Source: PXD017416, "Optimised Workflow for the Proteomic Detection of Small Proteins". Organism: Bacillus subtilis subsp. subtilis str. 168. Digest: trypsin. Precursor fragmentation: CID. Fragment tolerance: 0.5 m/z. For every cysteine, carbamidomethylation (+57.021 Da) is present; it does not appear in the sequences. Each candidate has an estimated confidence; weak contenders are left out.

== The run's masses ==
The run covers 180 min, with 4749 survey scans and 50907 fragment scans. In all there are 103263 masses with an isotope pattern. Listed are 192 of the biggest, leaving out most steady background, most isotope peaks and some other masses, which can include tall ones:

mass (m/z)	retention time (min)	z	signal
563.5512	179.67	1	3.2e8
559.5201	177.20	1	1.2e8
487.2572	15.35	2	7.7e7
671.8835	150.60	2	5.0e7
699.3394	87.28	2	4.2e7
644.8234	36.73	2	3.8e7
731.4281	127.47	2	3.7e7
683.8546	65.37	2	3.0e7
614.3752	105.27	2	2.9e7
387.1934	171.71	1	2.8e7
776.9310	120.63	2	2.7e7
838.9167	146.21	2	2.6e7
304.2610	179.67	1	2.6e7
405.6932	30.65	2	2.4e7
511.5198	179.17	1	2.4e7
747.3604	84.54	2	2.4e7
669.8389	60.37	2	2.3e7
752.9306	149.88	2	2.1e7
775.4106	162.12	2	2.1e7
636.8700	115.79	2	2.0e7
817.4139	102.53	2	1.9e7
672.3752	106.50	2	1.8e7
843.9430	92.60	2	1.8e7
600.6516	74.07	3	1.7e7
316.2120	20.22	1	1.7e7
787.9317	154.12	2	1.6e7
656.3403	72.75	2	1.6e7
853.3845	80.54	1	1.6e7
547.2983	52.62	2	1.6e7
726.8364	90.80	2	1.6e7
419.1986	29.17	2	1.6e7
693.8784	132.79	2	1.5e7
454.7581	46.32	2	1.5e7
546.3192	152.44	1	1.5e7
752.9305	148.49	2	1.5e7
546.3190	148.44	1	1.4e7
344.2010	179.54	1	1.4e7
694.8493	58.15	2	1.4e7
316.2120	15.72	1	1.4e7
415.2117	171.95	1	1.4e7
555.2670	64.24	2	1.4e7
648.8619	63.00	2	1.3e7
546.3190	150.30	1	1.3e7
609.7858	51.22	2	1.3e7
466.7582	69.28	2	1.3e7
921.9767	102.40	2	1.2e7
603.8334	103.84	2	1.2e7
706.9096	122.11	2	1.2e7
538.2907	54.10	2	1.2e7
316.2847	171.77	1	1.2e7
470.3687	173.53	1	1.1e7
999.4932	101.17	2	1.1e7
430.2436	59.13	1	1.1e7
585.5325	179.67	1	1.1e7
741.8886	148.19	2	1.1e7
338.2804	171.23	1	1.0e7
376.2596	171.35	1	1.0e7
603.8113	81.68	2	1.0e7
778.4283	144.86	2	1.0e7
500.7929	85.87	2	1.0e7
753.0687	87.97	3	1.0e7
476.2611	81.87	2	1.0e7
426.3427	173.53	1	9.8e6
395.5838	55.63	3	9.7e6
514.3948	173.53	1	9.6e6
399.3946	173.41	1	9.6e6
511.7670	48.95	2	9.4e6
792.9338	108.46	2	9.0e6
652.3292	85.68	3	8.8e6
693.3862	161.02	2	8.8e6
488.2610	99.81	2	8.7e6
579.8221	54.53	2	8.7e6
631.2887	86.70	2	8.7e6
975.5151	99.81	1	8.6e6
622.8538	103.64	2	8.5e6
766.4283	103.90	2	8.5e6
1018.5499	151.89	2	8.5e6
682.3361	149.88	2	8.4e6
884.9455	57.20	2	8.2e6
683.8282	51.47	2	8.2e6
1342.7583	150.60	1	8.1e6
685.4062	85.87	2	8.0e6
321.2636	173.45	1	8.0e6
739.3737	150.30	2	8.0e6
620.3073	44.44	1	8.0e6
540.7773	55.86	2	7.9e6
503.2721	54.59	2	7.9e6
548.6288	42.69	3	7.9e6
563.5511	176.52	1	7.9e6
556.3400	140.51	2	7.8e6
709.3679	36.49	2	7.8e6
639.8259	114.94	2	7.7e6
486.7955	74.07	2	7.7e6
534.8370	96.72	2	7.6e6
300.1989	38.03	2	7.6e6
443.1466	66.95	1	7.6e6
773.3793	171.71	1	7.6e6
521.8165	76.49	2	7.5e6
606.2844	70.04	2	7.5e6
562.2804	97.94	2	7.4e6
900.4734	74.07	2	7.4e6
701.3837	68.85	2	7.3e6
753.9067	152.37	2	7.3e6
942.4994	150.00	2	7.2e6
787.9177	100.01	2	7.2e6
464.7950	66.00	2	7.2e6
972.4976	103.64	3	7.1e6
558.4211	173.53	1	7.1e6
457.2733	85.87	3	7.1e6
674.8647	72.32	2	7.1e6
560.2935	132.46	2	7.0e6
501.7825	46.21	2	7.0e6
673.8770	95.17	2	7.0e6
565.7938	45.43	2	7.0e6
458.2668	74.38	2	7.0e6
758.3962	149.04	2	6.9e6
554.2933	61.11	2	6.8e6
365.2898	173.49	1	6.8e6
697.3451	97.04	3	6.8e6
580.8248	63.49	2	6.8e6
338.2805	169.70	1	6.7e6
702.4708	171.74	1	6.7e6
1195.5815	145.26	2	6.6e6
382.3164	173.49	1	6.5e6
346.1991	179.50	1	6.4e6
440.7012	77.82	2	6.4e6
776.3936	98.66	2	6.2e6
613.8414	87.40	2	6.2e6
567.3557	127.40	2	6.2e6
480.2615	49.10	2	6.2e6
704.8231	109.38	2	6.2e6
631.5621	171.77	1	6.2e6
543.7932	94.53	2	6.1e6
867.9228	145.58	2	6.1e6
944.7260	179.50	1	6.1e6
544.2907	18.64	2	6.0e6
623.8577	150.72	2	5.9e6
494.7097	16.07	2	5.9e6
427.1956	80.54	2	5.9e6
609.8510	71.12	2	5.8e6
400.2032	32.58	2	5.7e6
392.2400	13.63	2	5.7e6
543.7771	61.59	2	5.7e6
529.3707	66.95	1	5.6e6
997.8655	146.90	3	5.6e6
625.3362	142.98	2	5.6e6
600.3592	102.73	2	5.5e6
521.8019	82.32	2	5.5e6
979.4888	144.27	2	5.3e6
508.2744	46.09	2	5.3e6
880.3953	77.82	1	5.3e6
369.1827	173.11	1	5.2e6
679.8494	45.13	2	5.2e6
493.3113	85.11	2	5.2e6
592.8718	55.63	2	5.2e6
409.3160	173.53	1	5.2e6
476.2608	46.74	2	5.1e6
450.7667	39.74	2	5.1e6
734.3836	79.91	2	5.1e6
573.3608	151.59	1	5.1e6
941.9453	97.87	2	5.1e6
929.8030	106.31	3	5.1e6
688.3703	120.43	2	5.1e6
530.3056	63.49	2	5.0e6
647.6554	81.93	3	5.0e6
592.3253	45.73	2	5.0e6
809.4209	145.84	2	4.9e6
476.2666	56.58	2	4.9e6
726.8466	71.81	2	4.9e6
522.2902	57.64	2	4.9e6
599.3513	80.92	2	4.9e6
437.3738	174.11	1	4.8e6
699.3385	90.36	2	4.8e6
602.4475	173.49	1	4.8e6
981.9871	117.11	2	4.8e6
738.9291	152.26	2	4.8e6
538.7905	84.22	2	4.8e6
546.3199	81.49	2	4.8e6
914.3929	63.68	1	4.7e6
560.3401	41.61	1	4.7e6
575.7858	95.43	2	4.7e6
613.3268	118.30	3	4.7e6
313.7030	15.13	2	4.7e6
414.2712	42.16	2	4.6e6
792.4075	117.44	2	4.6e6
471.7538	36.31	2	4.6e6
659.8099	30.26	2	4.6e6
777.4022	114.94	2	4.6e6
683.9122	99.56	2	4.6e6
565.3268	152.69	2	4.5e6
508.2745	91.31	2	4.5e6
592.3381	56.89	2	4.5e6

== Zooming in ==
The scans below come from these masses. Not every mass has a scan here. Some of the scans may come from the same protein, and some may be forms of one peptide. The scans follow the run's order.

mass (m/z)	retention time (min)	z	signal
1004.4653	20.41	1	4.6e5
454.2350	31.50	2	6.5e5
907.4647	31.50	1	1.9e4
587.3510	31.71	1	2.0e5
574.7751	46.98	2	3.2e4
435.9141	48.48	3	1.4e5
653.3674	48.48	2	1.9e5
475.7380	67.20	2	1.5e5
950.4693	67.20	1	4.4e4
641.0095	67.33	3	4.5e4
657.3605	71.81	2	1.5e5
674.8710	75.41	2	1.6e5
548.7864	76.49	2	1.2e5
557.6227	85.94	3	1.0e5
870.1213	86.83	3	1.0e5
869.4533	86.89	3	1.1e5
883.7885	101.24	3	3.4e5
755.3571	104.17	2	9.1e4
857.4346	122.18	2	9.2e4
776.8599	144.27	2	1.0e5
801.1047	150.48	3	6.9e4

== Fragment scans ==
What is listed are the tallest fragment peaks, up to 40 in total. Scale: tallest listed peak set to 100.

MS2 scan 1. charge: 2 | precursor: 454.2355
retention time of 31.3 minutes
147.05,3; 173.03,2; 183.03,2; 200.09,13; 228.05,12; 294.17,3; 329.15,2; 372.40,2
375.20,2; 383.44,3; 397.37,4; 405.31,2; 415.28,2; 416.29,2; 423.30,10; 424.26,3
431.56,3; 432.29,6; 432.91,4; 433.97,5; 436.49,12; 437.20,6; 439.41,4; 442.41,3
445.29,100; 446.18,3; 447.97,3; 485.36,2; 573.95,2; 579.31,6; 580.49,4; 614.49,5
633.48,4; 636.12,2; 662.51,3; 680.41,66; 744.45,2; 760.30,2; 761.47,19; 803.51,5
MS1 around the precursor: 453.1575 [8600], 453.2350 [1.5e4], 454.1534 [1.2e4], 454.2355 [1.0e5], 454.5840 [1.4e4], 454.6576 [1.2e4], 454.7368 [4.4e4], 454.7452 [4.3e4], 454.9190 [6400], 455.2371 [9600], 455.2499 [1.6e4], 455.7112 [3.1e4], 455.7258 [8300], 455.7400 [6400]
Annotated peaks: 147.05 is y1, 294.17 is y2, 423.30 is y3, 579.31 is y4, 680.41 is y5, 397.37 is y6(2+), 228.05 is b2, 329.15 is b3, 485.36 is b4, 614.49 is b5, 761.47 is b6, 662.51 is y5-18, 744.45 is b6-17, 200.09 is a2, 445.29 is prec-18(2+), 424.26 is y3 isotope
Leading candidate: NLTREFQ
Probability: 0.99
Source protein: Probable 2-ketogluconate reductase (yvcT, O32264)

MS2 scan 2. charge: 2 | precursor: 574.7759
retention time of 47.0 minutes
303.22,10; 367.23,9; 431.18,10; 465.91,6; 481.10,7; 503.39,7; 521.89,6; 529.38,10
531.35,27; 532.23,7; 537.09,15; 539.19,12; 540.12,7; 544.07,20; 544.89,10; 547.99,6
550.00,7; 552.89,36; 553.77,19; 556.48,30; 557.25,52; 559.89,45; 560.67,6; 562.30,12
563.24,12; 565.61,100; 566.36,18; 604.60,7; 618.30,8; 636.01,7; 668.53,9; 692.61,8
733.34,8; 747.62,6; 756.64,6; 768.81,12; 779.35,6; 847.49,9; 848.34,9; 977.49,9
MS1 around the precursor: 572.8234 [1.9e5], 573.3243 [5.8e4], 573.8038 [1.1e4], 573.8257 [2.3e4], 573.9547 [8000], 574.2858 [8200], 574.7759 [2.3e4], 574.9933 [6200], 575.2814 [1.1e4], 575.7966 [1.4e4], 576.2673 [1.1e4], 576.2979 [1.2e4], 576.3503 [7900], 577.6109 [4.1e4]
Annotated peaks: 303.22 is y3, 618.30 is y6, 977.49 is y9, 531.35 is b4, 733.34 is b6, 565.61 is prec-18(2+), 532.23 is b4 isotope
Leading candidate: [Carbamyl]-QETEDSIGVK
Probability: 0.85
Source protein: Probable 2-ketogluconate reductase (yvcT, O32264)

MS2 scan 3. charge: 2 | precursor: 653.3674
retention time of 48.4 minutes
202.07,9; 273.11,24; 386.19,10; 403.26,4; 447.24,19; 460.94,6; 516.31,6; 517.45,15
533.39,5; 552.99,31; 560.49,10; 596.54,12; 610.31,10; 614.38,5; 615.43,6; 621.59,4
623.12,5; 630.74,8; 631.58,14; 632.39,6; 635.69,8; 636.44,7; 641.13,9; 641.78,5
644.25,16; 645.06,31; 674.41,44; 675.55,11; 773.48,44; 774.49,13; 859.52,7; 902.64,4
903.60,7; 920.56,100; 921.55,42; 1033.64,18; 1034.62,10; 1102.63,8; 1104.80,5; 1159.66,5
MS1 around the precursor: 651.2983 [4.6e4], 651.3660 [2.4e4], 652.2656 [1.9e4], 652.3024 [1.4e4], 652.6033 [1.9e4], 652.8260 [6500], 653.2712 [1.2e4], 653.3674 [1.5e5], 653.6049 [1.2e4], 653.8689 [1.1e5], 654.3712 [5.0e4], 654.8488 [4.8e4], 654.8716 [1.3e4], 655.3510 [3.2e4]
Annotated peaks: 447.24 is y4, 560.49 is y5, 674.41 is y6, 773.48 is y7, 920.56 is y8, 460.94 is y8(2+), 1033.64 is y9, 517.45 is y9(2+), 1104.80 is y10, 552.99 is y10(2+), 596.54 is y11(2+), 202.07 is b2, 273.11 is b3, 386.19 is b4, 533.39 is b5, 632.39 is b6, 859.52 is b8, 1102.63 is b10, 1159.66 is b11, 902.64 is y8-18, 903.60 is y8-17, 516.31 is b5-17, 614.38 is b6-18, 615.43 is b6-17, 644.25 is prec-18(2+), 675.55 is y6 isotope, 774.49 is y7 isotope, 921.55 is y8 isotope, 1034.62 is y9 isotope
Leading candidate: NSAIFVNISRGK
Probability: 0.99
Source protein: Probable 2-ketogluconate reductase (yvcT, O32264)

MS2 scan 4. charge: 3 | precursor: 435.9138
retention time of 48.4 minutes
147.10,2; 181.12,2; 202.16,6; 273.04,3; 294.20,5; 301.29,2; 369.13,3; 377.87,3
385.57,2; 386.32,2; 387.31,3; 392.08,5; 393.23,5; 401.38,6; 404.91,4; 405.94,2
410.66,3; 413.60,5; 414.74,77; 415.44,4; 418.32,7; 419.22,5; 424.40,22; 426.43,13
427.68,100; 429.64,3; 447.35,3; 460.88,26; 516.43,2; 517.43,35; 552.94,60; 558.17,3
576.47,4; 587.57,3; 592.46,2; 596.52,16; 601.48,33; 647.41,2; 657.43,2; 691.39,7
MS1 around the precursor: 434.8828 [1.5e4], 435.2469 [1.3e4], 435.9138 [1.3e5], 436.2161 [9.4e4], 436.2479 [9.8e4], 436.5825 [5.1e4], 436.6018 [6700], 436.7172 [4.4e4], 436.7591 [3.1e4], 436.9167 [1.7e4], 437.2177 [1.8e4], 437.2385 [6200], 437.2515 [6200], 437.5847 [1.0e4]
The same neutral mass as scan 3, in a different charge state and at about the same time. Shared peaks include that scan's b2, b3, b4, y4, y8(2+), y9(2+), y10(2+) and y11(2+).
Annotated peaks: 147.10 is y1, 447.35 is y4, 387.31 is y7(2+), 460.88 is y8(2+), 517.43 is y9(2+), 552.94 is y10(2+), 596.52 is y11(2+), 202.16 is b2, 273.04 is b3, 386.32 is b4
Leading candidate: NSAIFVNISRGK
Probability: 0.99
Source protein: Probable 2-ketogluconate reductase (yvcT, O32264)

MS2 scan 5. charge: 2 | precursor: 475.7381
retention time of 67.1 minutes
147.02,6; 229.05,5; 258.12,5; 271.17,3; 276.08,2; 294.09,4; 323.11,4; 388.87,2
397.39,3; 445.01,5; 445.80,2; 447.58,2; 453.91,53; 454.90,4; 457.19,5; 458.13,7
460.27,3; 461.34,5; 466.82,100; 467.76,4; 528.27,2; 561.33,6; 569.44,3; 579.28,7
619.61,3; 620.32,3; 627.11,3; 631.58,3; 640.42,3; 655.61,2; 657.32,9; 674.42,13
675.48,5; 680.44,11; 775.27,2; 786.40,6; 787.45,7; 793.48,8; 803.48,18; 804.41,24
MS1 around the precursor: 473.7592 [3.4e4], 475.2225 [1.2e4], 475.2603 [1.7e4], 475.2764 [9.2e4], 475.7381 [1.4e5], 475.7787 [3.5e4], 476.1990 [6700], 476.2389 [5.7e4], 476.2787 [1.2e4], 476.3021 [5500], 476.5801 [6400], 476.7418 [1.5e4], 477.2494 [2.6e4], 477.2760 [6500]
Relative to scan 1, the neutral mass is about 43.01 Da heavier. Shared peaks include that scan's y1, y2, y4, y5 and y6(2+). Moved by the same mass: that scan's b2 to 271.17, b4 to 528.27, b5 to 657.32, b6 to 804.41.
Annotated peaks: 147.02 is y1, 294.09 is y2, 579.28 is y4, 680.44 is y5, 793.48 is y6, 397.39 is y6(2+), 271.17 is b2, 528.27 is b4, 657.32 is b5, 804.41 is b6, 276.08 is y2-18, 561.33 is y4-18, 775.27 is y6-18, 640.42 is b5-17, 786.40 is b6-18, 787.45 is b6-17, 466.82 is prec-18(2+)
Leading candidate: [Carbamyl]-NLTREFQ
Probability: 0.90
Source protein: Probable 2-ketogluconate reductase (yvcT, O32264)

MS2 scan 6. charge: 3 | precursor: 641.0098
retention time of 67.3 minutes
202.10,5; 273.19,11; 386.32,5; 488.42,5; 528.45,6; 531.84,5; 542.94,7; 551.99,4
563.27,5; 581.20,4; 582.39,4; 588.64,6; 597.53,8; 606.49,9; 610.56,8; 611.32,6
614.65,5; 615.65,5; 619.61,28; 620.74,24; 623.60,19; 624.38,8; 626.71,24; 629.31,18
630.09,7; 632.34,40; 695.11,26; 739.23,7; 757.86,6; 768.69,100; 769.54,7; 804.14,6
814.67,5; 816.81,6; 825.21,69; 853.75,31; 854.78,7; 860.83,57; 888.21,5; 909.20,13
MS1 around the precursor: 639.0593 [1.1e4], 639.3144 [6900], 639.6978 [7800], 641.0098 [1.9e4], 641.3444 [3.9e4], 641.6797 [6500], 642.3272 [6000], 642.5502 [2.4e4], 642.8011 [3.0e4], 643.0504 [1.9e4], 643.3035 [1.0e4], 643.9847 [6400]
Compared with scan 3, this peptide measures about 615.29 Da heavier. Shared peaks include that scan's b2, b3, b4 and b6. Shifted by that mass, divided by the ion's charge: that scan's y8(2+) to 768.69 (y13(2+) here), y9(2+) to 825.21 (y14(2+) here), y10(2+) to 860.83 (y15(2+) here).
Annotated peaks: 488.42 is y8(2+), 531.84 is y9(2+), 588.64 is y10(2+), 695.11 is y12(2+), 768.69 is y13(2+), 825.21 is y14(2+), 860.83 is y15(2+), 202.10 is b2, 273.19 is b3, 386.32 is b4, 632.34 is b6, 551.99 is b10(2+), 888.21 is b16(2+)
Leading candidate: NSAIFVNISRGK[Carbamyl]TVDEK
Probability: 0.75
Source protein: Probable 2-ketogluconate reductase (yvcT, O32264), if the peptide is right

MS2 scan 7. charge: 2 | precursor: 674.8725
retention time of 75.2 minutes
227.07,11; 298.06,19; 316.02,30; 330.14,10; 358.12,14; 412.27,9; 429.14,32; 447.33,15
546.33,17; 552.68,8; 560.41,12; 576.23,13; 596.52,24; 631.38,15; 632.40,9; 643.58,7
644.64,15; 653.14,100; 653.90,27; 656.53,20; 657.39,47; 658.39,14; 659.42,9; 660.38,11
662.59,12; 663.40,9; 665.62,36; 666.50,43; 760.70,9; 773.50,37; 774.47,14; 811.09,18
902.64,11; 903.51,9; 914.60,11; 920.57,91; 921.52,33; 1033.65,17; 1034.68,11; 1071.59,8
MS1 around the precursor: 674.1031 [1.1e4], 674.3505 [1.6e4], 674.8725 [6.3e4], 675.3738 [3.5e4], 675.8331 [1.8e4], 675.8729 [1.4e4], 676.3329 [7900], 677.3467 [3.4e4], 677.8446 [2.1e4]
Compared with scan 3, this peptide measures about 43.01 Da heavier. The peaks in common include scan 3's y4, y5, y7, y8, y9 and y11(2+). Shifted by that mass: that scan's b3 to 316.02, b4 to 429.14, b5 to 576.23.
Annotated peaks: 447.33 is y4, 560.41 is y5, 773.50 is y7, 920.57 is y8, 1033.65 is y9, 596.52 is y11(2+), 316.02 is b3, 429.14 is b4, 576.23 is b5, 227.07 is b2-18, 298.06 is b3-18, 412.27 is b4-17, 657.39 is b6-18 or y6-17, 902.64 is b8 or y8-18, 665.62 is prec-18(2+), 774.47 is y7 isotope, 921.52 is y8 isotope, 1034.68 is y9 isotope
Leading candidate: [Carbamyl]-NSAIFVNISRGK
Probability: 0.85
Source protein: Probable 2-ketogluconate reductase (yvcT, O32264)

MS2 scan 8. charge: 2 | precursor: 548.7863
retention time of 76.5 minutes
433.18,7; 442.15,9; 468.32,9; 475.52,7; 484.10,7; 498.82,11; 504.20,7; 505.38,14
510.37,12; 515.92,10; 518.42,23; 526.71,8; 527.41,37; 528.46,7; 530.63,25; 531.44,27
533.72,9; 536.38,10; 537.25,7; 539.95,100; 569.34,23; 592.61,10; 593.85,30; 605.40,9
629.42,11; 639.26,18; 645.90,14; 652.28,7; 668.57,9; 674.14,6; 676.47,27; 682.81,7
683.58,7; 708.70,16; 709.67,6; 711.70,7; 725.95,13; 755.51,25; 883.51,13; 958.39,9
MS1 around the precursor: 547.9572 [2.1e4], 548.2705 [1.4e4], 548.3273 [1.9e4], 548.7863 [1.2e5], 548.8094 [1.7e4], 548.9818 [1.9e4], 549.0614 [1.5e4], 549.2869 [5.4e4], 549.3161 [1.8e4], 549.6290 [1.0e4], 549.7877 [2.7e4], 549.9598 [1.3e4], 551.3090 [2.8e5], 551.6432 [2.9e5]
Annotated peaks: 468.32 is y4, 569.34 is y5, 668.57 is y6, 755.51 is y7, 883.51 is y8, 498.82 is y9(2+), 629.42 is b6, 510.37 is b5-18, 539.95 is prec-18(2+)
Leading candidate: [Carbamyl]-GIQSVTFSSK
Probability: 0.85
Source protein: Cell division protein FtsX (ftsX, O34876)

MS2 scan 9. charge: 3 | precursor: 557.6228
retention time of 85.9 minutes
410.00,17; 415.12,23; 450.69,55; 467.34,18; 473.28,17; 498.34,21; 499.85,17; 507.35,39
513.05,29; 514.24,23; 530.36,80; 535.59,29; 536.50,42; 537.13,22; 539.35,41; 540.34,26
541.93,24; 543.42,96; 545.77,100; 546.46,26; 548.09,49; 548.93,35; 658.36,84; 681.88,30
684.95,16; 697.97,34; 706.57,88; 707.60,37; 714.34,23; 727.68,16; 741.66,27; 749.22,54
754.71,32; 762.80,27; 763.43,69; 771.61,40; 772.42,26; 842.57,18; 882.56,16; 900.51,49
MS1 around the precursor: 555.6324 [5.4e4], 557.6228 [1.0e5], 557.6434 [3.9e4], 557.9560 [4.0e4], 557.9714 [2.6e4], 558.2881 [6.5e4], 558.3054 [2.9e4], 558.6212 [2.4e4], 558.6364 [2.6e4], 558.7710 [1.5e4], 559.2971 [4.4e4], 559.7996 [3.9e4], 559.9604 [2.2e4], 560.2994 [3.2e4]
Annotated peaks: 473.28 is y4, 530.36 is y5, 658.36 is y6, 771.61 is y7, 842.57 is y8, 415.12 is b8(2+), 900.51 is b9, 450.69 is b9(2+), 507.35 is b10(2+), 714.34 is b14(2+), 498.34 is b10-18(2+), 772.42 is y7 isotope
Leading candidate: QAAENMLAAIQGQTPK
Probability: 0.60
Alternatives: QAAENMIAAIQGQTPK (0.30)
The sequence fits with Ile and with Leu.
Source protein: Probable 2-ketogluconate reductase (yvcT, O32264)

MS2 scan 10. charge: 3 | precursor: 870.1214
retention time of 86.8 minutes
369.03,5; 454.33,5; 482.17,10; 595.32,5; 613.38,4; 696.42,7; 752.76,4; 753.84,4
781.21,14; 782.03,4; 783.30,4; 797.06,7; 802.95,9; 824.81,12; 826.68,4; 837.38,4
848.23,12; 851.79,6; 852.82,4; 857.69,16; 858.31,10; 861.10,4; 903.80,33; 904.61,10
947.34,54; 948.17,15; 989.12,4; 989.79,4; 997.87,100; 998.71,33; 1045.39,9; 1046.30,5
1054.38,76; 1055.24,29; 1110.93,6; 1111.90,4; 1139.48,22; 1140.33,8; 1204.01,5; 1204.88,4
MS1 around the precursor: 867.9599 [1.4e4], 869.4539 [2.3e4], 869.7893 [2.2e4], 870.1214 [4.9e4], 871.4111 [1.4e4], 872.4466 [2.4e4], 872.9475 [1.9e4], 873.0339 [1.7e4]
Annotated peaks: 752.76 is y13(2+), 781.21 is y14(2+), 824.81 is y15(2+), 903.80 is y17(2+), 947.34 is y18(2+), 997.87 is y19(2+), 1054.38 is y20(2+), 1110.93 is y21(2+), 1139.48 is y22(2+), 802.95 is y23(3+), 613.38 is b6, 858.31 is b9, 482.17 is b5-18, 595.32 is b6-18, 696.42 is b7-18, 783.30 is b8-18, 1045.39 is y20-18(2+) or y20-17(2+)
Leading candidate: EAEGLLTSGTSGPSINRELLEHAPK selected as M+2
Probability: 0.60
Alternatives: EAEGLLTSGTSGPSIN[Deamidated]RELLEHAPK selected as M+1 (0.30)
The 1 Da shift has two readings: isotope or deamidation.
Source protein: Probable 2-ketogluconate reductase (yvcT, O32264)

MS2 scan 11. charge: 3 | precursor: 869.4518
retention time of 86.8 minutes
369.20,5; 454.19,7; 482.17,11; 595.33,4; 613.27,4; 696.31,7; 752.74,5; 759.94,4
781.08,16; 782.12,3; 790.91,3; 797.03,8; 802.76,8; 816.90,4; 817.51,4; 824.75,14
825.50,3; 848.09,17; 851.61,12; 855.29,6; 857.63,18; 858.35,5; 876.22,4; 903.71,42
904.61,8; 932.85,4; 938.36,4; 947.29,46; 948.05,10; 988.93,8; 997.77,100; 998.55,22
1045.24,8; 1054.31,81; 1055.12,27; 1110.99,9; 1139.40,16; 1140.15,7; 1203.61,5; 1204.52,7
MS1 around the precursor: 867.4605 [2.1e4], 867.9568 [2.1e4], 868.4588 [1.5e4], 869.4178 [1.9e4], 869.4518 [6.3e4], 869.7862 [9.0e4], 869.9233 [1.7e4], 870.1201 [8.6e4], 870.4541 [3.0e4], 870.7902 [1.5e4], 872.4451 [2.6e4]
Annotated peaks: 752.74 is y13(2+), 781.08 is y14(2+), 824.75 is y15(2+), 903.71 is y17(2+), 947.29 is y18(2+), 997.77 is y19(2+), 1054.31 is y20(2+), 1110.99 is y21(2+), 1139.40 is y22(2+), 759.94 is y22(3+), 1203.61 is y23(2+), 802.76 is y23(3+), 613.27 is b6, 858.35 is b9, 1045.24 is y20-18(2+), 369.20 is b4-18, 482.17 is b5-18, 595.33 is b6-18, 696.31 is b7-18
Leading candidate: EAEGLLTSGTSGPSINRELLEHAPK
Probability: 0.90
Source protein: Probable 2-ketogluconate reductase (yvcT, O32264)

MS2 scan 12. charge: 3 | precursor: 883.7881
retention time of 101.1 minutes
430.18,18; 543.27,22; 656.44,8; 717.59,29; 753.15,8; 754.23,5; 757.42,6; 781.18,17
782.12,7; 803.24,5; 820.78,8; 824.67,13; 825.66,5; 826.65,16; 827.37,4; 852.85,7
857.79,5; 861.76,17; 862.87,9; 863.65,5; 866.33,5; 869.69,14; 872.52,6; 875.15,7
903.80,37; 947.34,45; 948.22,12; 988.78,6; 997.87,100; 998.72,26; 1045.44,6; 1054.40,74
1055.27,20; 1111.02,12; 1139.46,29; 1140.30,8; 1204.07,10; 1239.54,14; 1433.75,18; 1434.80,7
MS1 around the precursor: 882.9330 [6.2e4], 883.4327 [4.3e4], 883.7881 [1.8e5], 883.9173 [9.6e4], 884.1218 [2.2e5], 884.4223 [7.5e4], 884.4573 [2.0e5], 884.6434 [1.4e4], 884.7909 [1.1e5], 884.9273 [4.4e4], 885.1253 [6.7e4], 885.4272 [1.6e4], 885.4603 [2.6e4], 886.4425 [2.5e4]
Against scan 11, the neutral mass is about 43.01 Da heavier. Recurring here: that scan's y14(2+), y15(2+), y17(2+), y18(2+), y19(2+), y20(2+), y21(2+) and y22(2+). Moved by the same mass: scan 11's b6 to 656.44.
Annotated peaks: 781.18 is y14(2+), 824.67 is y15(2+), 875.15 is y16(2+), 903.80 is y17(2+), 947.34 is y18(2+), 997.87 is y19(2+), 1054.40 is y20(2+), 1111.02 is y21(2+), 1139.46 is y22(2+), 1239.54 is y24(2+), 826.65 is y24(3+), 430.18 is b4, 543.27 is b5, 656.44 is b6, 757.42 is b7, 857.79 is b17(2+), 988.78 is y19-18(2+), 1204.07 is b23(2+) or y23(2+)
Leading candidate: [Carbamyl]-EAEGLLTSGTSGPSINRELLEHAPK
Probability: 0.90
Source protein: Probable 2-ketogluconate reductase (yvcT, O32264)

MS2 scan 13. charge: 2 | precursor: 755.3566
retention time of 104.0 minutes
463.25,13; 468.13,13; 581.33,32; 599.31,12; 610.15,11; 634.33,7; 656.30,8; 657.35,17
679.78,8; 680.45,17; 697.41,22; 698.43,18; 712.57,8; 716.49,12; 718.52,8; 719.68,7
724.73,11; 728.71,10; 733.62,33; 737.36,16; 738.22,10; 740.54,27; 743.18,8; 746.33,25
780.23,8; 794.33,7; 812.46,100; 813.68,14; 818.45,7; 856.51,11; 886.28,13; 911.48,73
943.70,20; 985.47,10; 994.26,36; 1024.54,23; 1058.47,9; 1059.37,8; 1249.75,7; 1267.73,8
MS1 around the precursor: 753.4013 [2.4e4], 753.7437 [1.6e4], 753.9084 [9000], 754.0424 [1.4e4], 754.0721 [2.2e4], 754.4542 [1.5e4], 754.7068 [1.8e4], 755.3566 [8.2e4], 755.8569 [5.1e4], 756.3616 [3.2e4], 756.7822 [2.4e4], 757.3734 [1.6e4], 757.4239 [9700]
Annotated peaks: 463.25 is y5, 697.41 is y7, 812.46 is y8, 911.48 is y9, 1024.54 is y10, 1267.73 is y12, 634.33 is y12(2+), 599.31 is b5, 698.43 is b6, 794.33 is y8-18, 1249.75 is y12-18, 581.33 is b5-18, 680.45 is b6-18, 746.33 is prec-18(2+)
Leading candidate: ELDQLVDSFGDSGK
Probability: 0.99
Source protein: Cell division protein FtsX (ftsX, O34876)

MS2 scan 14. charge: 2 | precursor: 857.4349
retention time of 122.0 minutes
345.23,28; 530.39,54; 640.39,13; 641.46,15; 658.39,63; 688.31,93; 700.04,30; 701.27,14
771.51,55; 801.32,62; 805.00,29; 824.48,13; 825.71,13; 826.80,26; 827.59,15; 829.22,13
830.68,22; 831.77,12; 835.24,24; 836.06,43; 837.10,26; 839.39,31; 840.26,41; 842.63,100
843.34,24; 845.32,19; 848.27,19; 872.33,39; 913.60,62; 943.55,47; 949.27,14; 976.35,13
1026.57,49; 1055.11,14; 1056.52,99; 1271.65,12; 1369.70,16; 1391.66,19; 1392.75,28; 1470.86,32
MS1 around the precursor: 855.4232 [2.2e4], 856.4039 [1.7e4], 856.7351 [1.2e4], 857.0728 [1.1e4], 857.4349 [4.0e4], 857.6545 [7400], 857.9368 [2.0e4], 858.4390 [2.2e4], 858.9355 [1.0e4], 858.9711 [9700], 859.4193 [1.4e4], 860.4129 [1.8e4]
Annotated peaks: 345.23 is y3, 530.39 is y5, 658.39 is y6, 771.51 is y7, 842.63 is y8, 913.60 is y9, 1026.57 is y10, 1271.65 is y12, 688.31 is b6, 801.32 is b7, 872.33 is b8, 943.55 is b9, 1056.52 is b10, 1369.70 is b13, 1470.86 is b14, 640.39 is y6-18, 641.46 is y6-17, 824.48 is y8-18, 848.27 is prec-18(2+)
Leading candidate: [Carbamyl]-QAAENMLAAIQGQTPK
Probability: 0.45
Alternatives: [Carbamyl]-QAAENMIAAIQGQTPK (0.45)
The sequence fits with Ile and with Leu.
Source protein: Probable 2-ketogluconate reductase (yvcT, O32264)

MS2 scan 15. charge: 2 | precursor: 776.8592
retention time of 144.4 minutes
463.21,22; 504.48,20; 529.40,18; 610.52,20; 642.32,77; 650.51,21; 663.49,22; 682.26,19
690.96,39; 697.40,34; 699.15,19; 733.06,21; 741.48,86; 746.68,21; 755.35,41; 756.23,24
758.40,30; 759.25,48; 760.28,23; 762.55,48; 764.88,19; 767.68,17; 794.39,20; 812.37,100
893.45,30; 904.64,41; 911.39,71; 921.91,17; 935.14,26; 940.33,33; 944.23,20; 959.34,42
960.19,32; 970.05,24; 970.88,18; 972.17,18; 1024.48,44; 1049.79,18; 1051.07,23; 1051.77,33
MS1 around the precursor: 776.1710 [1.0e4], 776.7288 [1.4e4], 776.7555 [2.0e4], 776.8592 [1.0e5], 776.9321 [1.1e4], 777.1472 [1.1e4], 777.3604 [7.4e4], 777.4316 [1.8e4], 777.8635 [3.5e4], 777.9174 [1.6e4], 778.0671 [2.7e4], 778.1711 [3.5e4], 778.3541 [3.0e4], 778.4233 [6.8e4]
Compared with scan 13, this peptide measures about 43.01 Da heavier. The peaks in common include scan 13's y5, y7, y8, y9 and y10. Shifted by that mass: scan 13's b5 to 642.32, b6 to 741.48.
Annotated peaks: 463.21 is y5, 697.40 is y7, 812.37 is y8, 911.39 is y9, 1024.48 is y10, 690.96 is y13(2+), 642.32 is b5, 741.48 is b6
Leading candidate: [Carbamyl]-ELDQLVDSFGDSGK
Probability: 0.85
Source protein: Cell division protein FtsX (ftsX, O34876)

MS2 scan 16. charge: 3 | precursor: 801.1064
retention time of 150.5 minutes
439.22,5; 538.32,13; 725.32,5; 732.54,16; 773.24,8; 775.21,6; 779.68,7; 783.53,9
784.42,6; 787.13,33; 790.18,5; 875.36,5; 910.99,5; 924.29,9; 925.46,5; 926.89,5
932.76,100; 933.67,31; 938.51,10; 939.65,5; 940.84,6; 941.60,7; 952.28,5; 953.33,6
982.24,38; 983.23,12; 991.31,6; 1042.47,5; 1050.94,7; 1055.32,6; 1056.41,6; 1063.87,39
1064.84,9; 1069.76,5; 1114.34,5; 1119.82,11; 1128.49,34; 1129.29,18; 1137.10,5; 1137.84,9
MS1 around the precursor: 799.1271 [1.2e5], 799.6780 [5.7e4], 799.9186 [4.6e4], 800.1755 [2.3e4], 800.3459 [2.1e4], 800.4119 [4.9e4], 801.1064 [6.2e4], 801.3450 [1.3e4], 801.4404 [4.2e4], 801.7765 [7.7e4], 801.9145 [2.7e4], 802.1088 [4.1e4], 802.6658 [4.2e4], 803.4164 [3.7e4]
Annotated peaks: 439.22 is y3, 538.32 is y4, 732.54 is y13(2+), 953.33 is y17(2+), 938.51 is b8, 790.18 is b14(2+), 932.76 is b17(2+), 982.24 is b18(2+), 1063.87 is b19(2+), 1128.49 is b20(2+), 939.65 is b8 isotope
Leading candidate: [Carbamyl]-ALIRALQEGWIRGAGLDVYEK
Probability: 0.30
Source protein: Probable 2-ketogluconate reductase (yvcT, O32264), if the peptide is right

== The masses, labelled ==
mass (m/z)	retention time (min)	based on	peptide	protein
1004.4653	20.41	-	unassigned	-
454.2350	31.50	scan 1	NLTREFQ	yvcT
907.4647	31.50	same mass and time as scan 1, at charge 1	NLTREFQ	yvcT
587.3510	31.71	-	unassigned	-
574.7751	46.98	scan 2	[Carbamyl]-QETEDSIGVK	yvcT
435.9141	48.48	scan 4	NSAIFVNISRGK	yvcT
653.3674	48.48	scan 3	NSAIFVNISRGK	yvcT
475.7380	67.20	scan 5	[Carbamyl]-NLTREFQ	yvcT
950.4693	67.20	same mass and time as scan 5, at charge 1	[Carbamyl]-NLTREFQ	yvcT
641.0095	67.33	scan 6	NSAIFVNISRGK[Carbamyl]TVDEK (uncertain)	yvcT, if the peptide is right
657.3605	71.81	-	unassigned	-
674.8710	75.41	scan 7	[Carbamyl]-NSAIFVNISRGK	yvcT
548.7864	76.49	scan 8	[Carbamyl]-GIQSVTFSSK	ftsX
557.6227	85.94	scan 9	QAAENMLAAIQGQTPK (I or L uncertain)	yvcT
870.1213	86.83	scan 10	EAEGLLTSGTSGPSINRELLEHAPK selected as M+2 (uncertain)	yvcT
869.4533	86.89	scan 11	EAEGLLTSGTSGPSINRELLEHAPK	yvcT
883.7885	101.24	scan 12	[Carbamyl]-EAEGLLTSGTSGPSINRELLEHAPK	yvcT
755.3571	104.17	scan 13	ELDQLVDSFGDSGK	ftsX
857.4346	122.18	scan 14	[Carbamyl]-QAAENMLAAIQGQTPK (I or L uncertain)	yvcT
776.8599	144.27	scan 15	[Carbamyl]-ELDQLVDSFGDSGK	ftsX
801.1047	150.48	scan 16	[Carbamyl]-ALIRALQEGWIRGAGLDVYEK (only a guess)	yvcT, if the peptide is right

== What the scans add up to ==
- Scans 1, 2, 3, 4, 5, 7, 9, 10, 11, 12 and 14: 5 peptides of Probable 2-ketogluconate reductase (yvcT, O32264). These scans cover residues 45-69, 184-193, 231-242 and 303-325 of its 325 residues. Scans 6 and 16 may belong here too.
- Scans 8, 13 and 15: 2 peptides of Cell division protein FtsX (ftsX, O34876). These scans cover residues 85-94 and 97-110 of its 296 residues.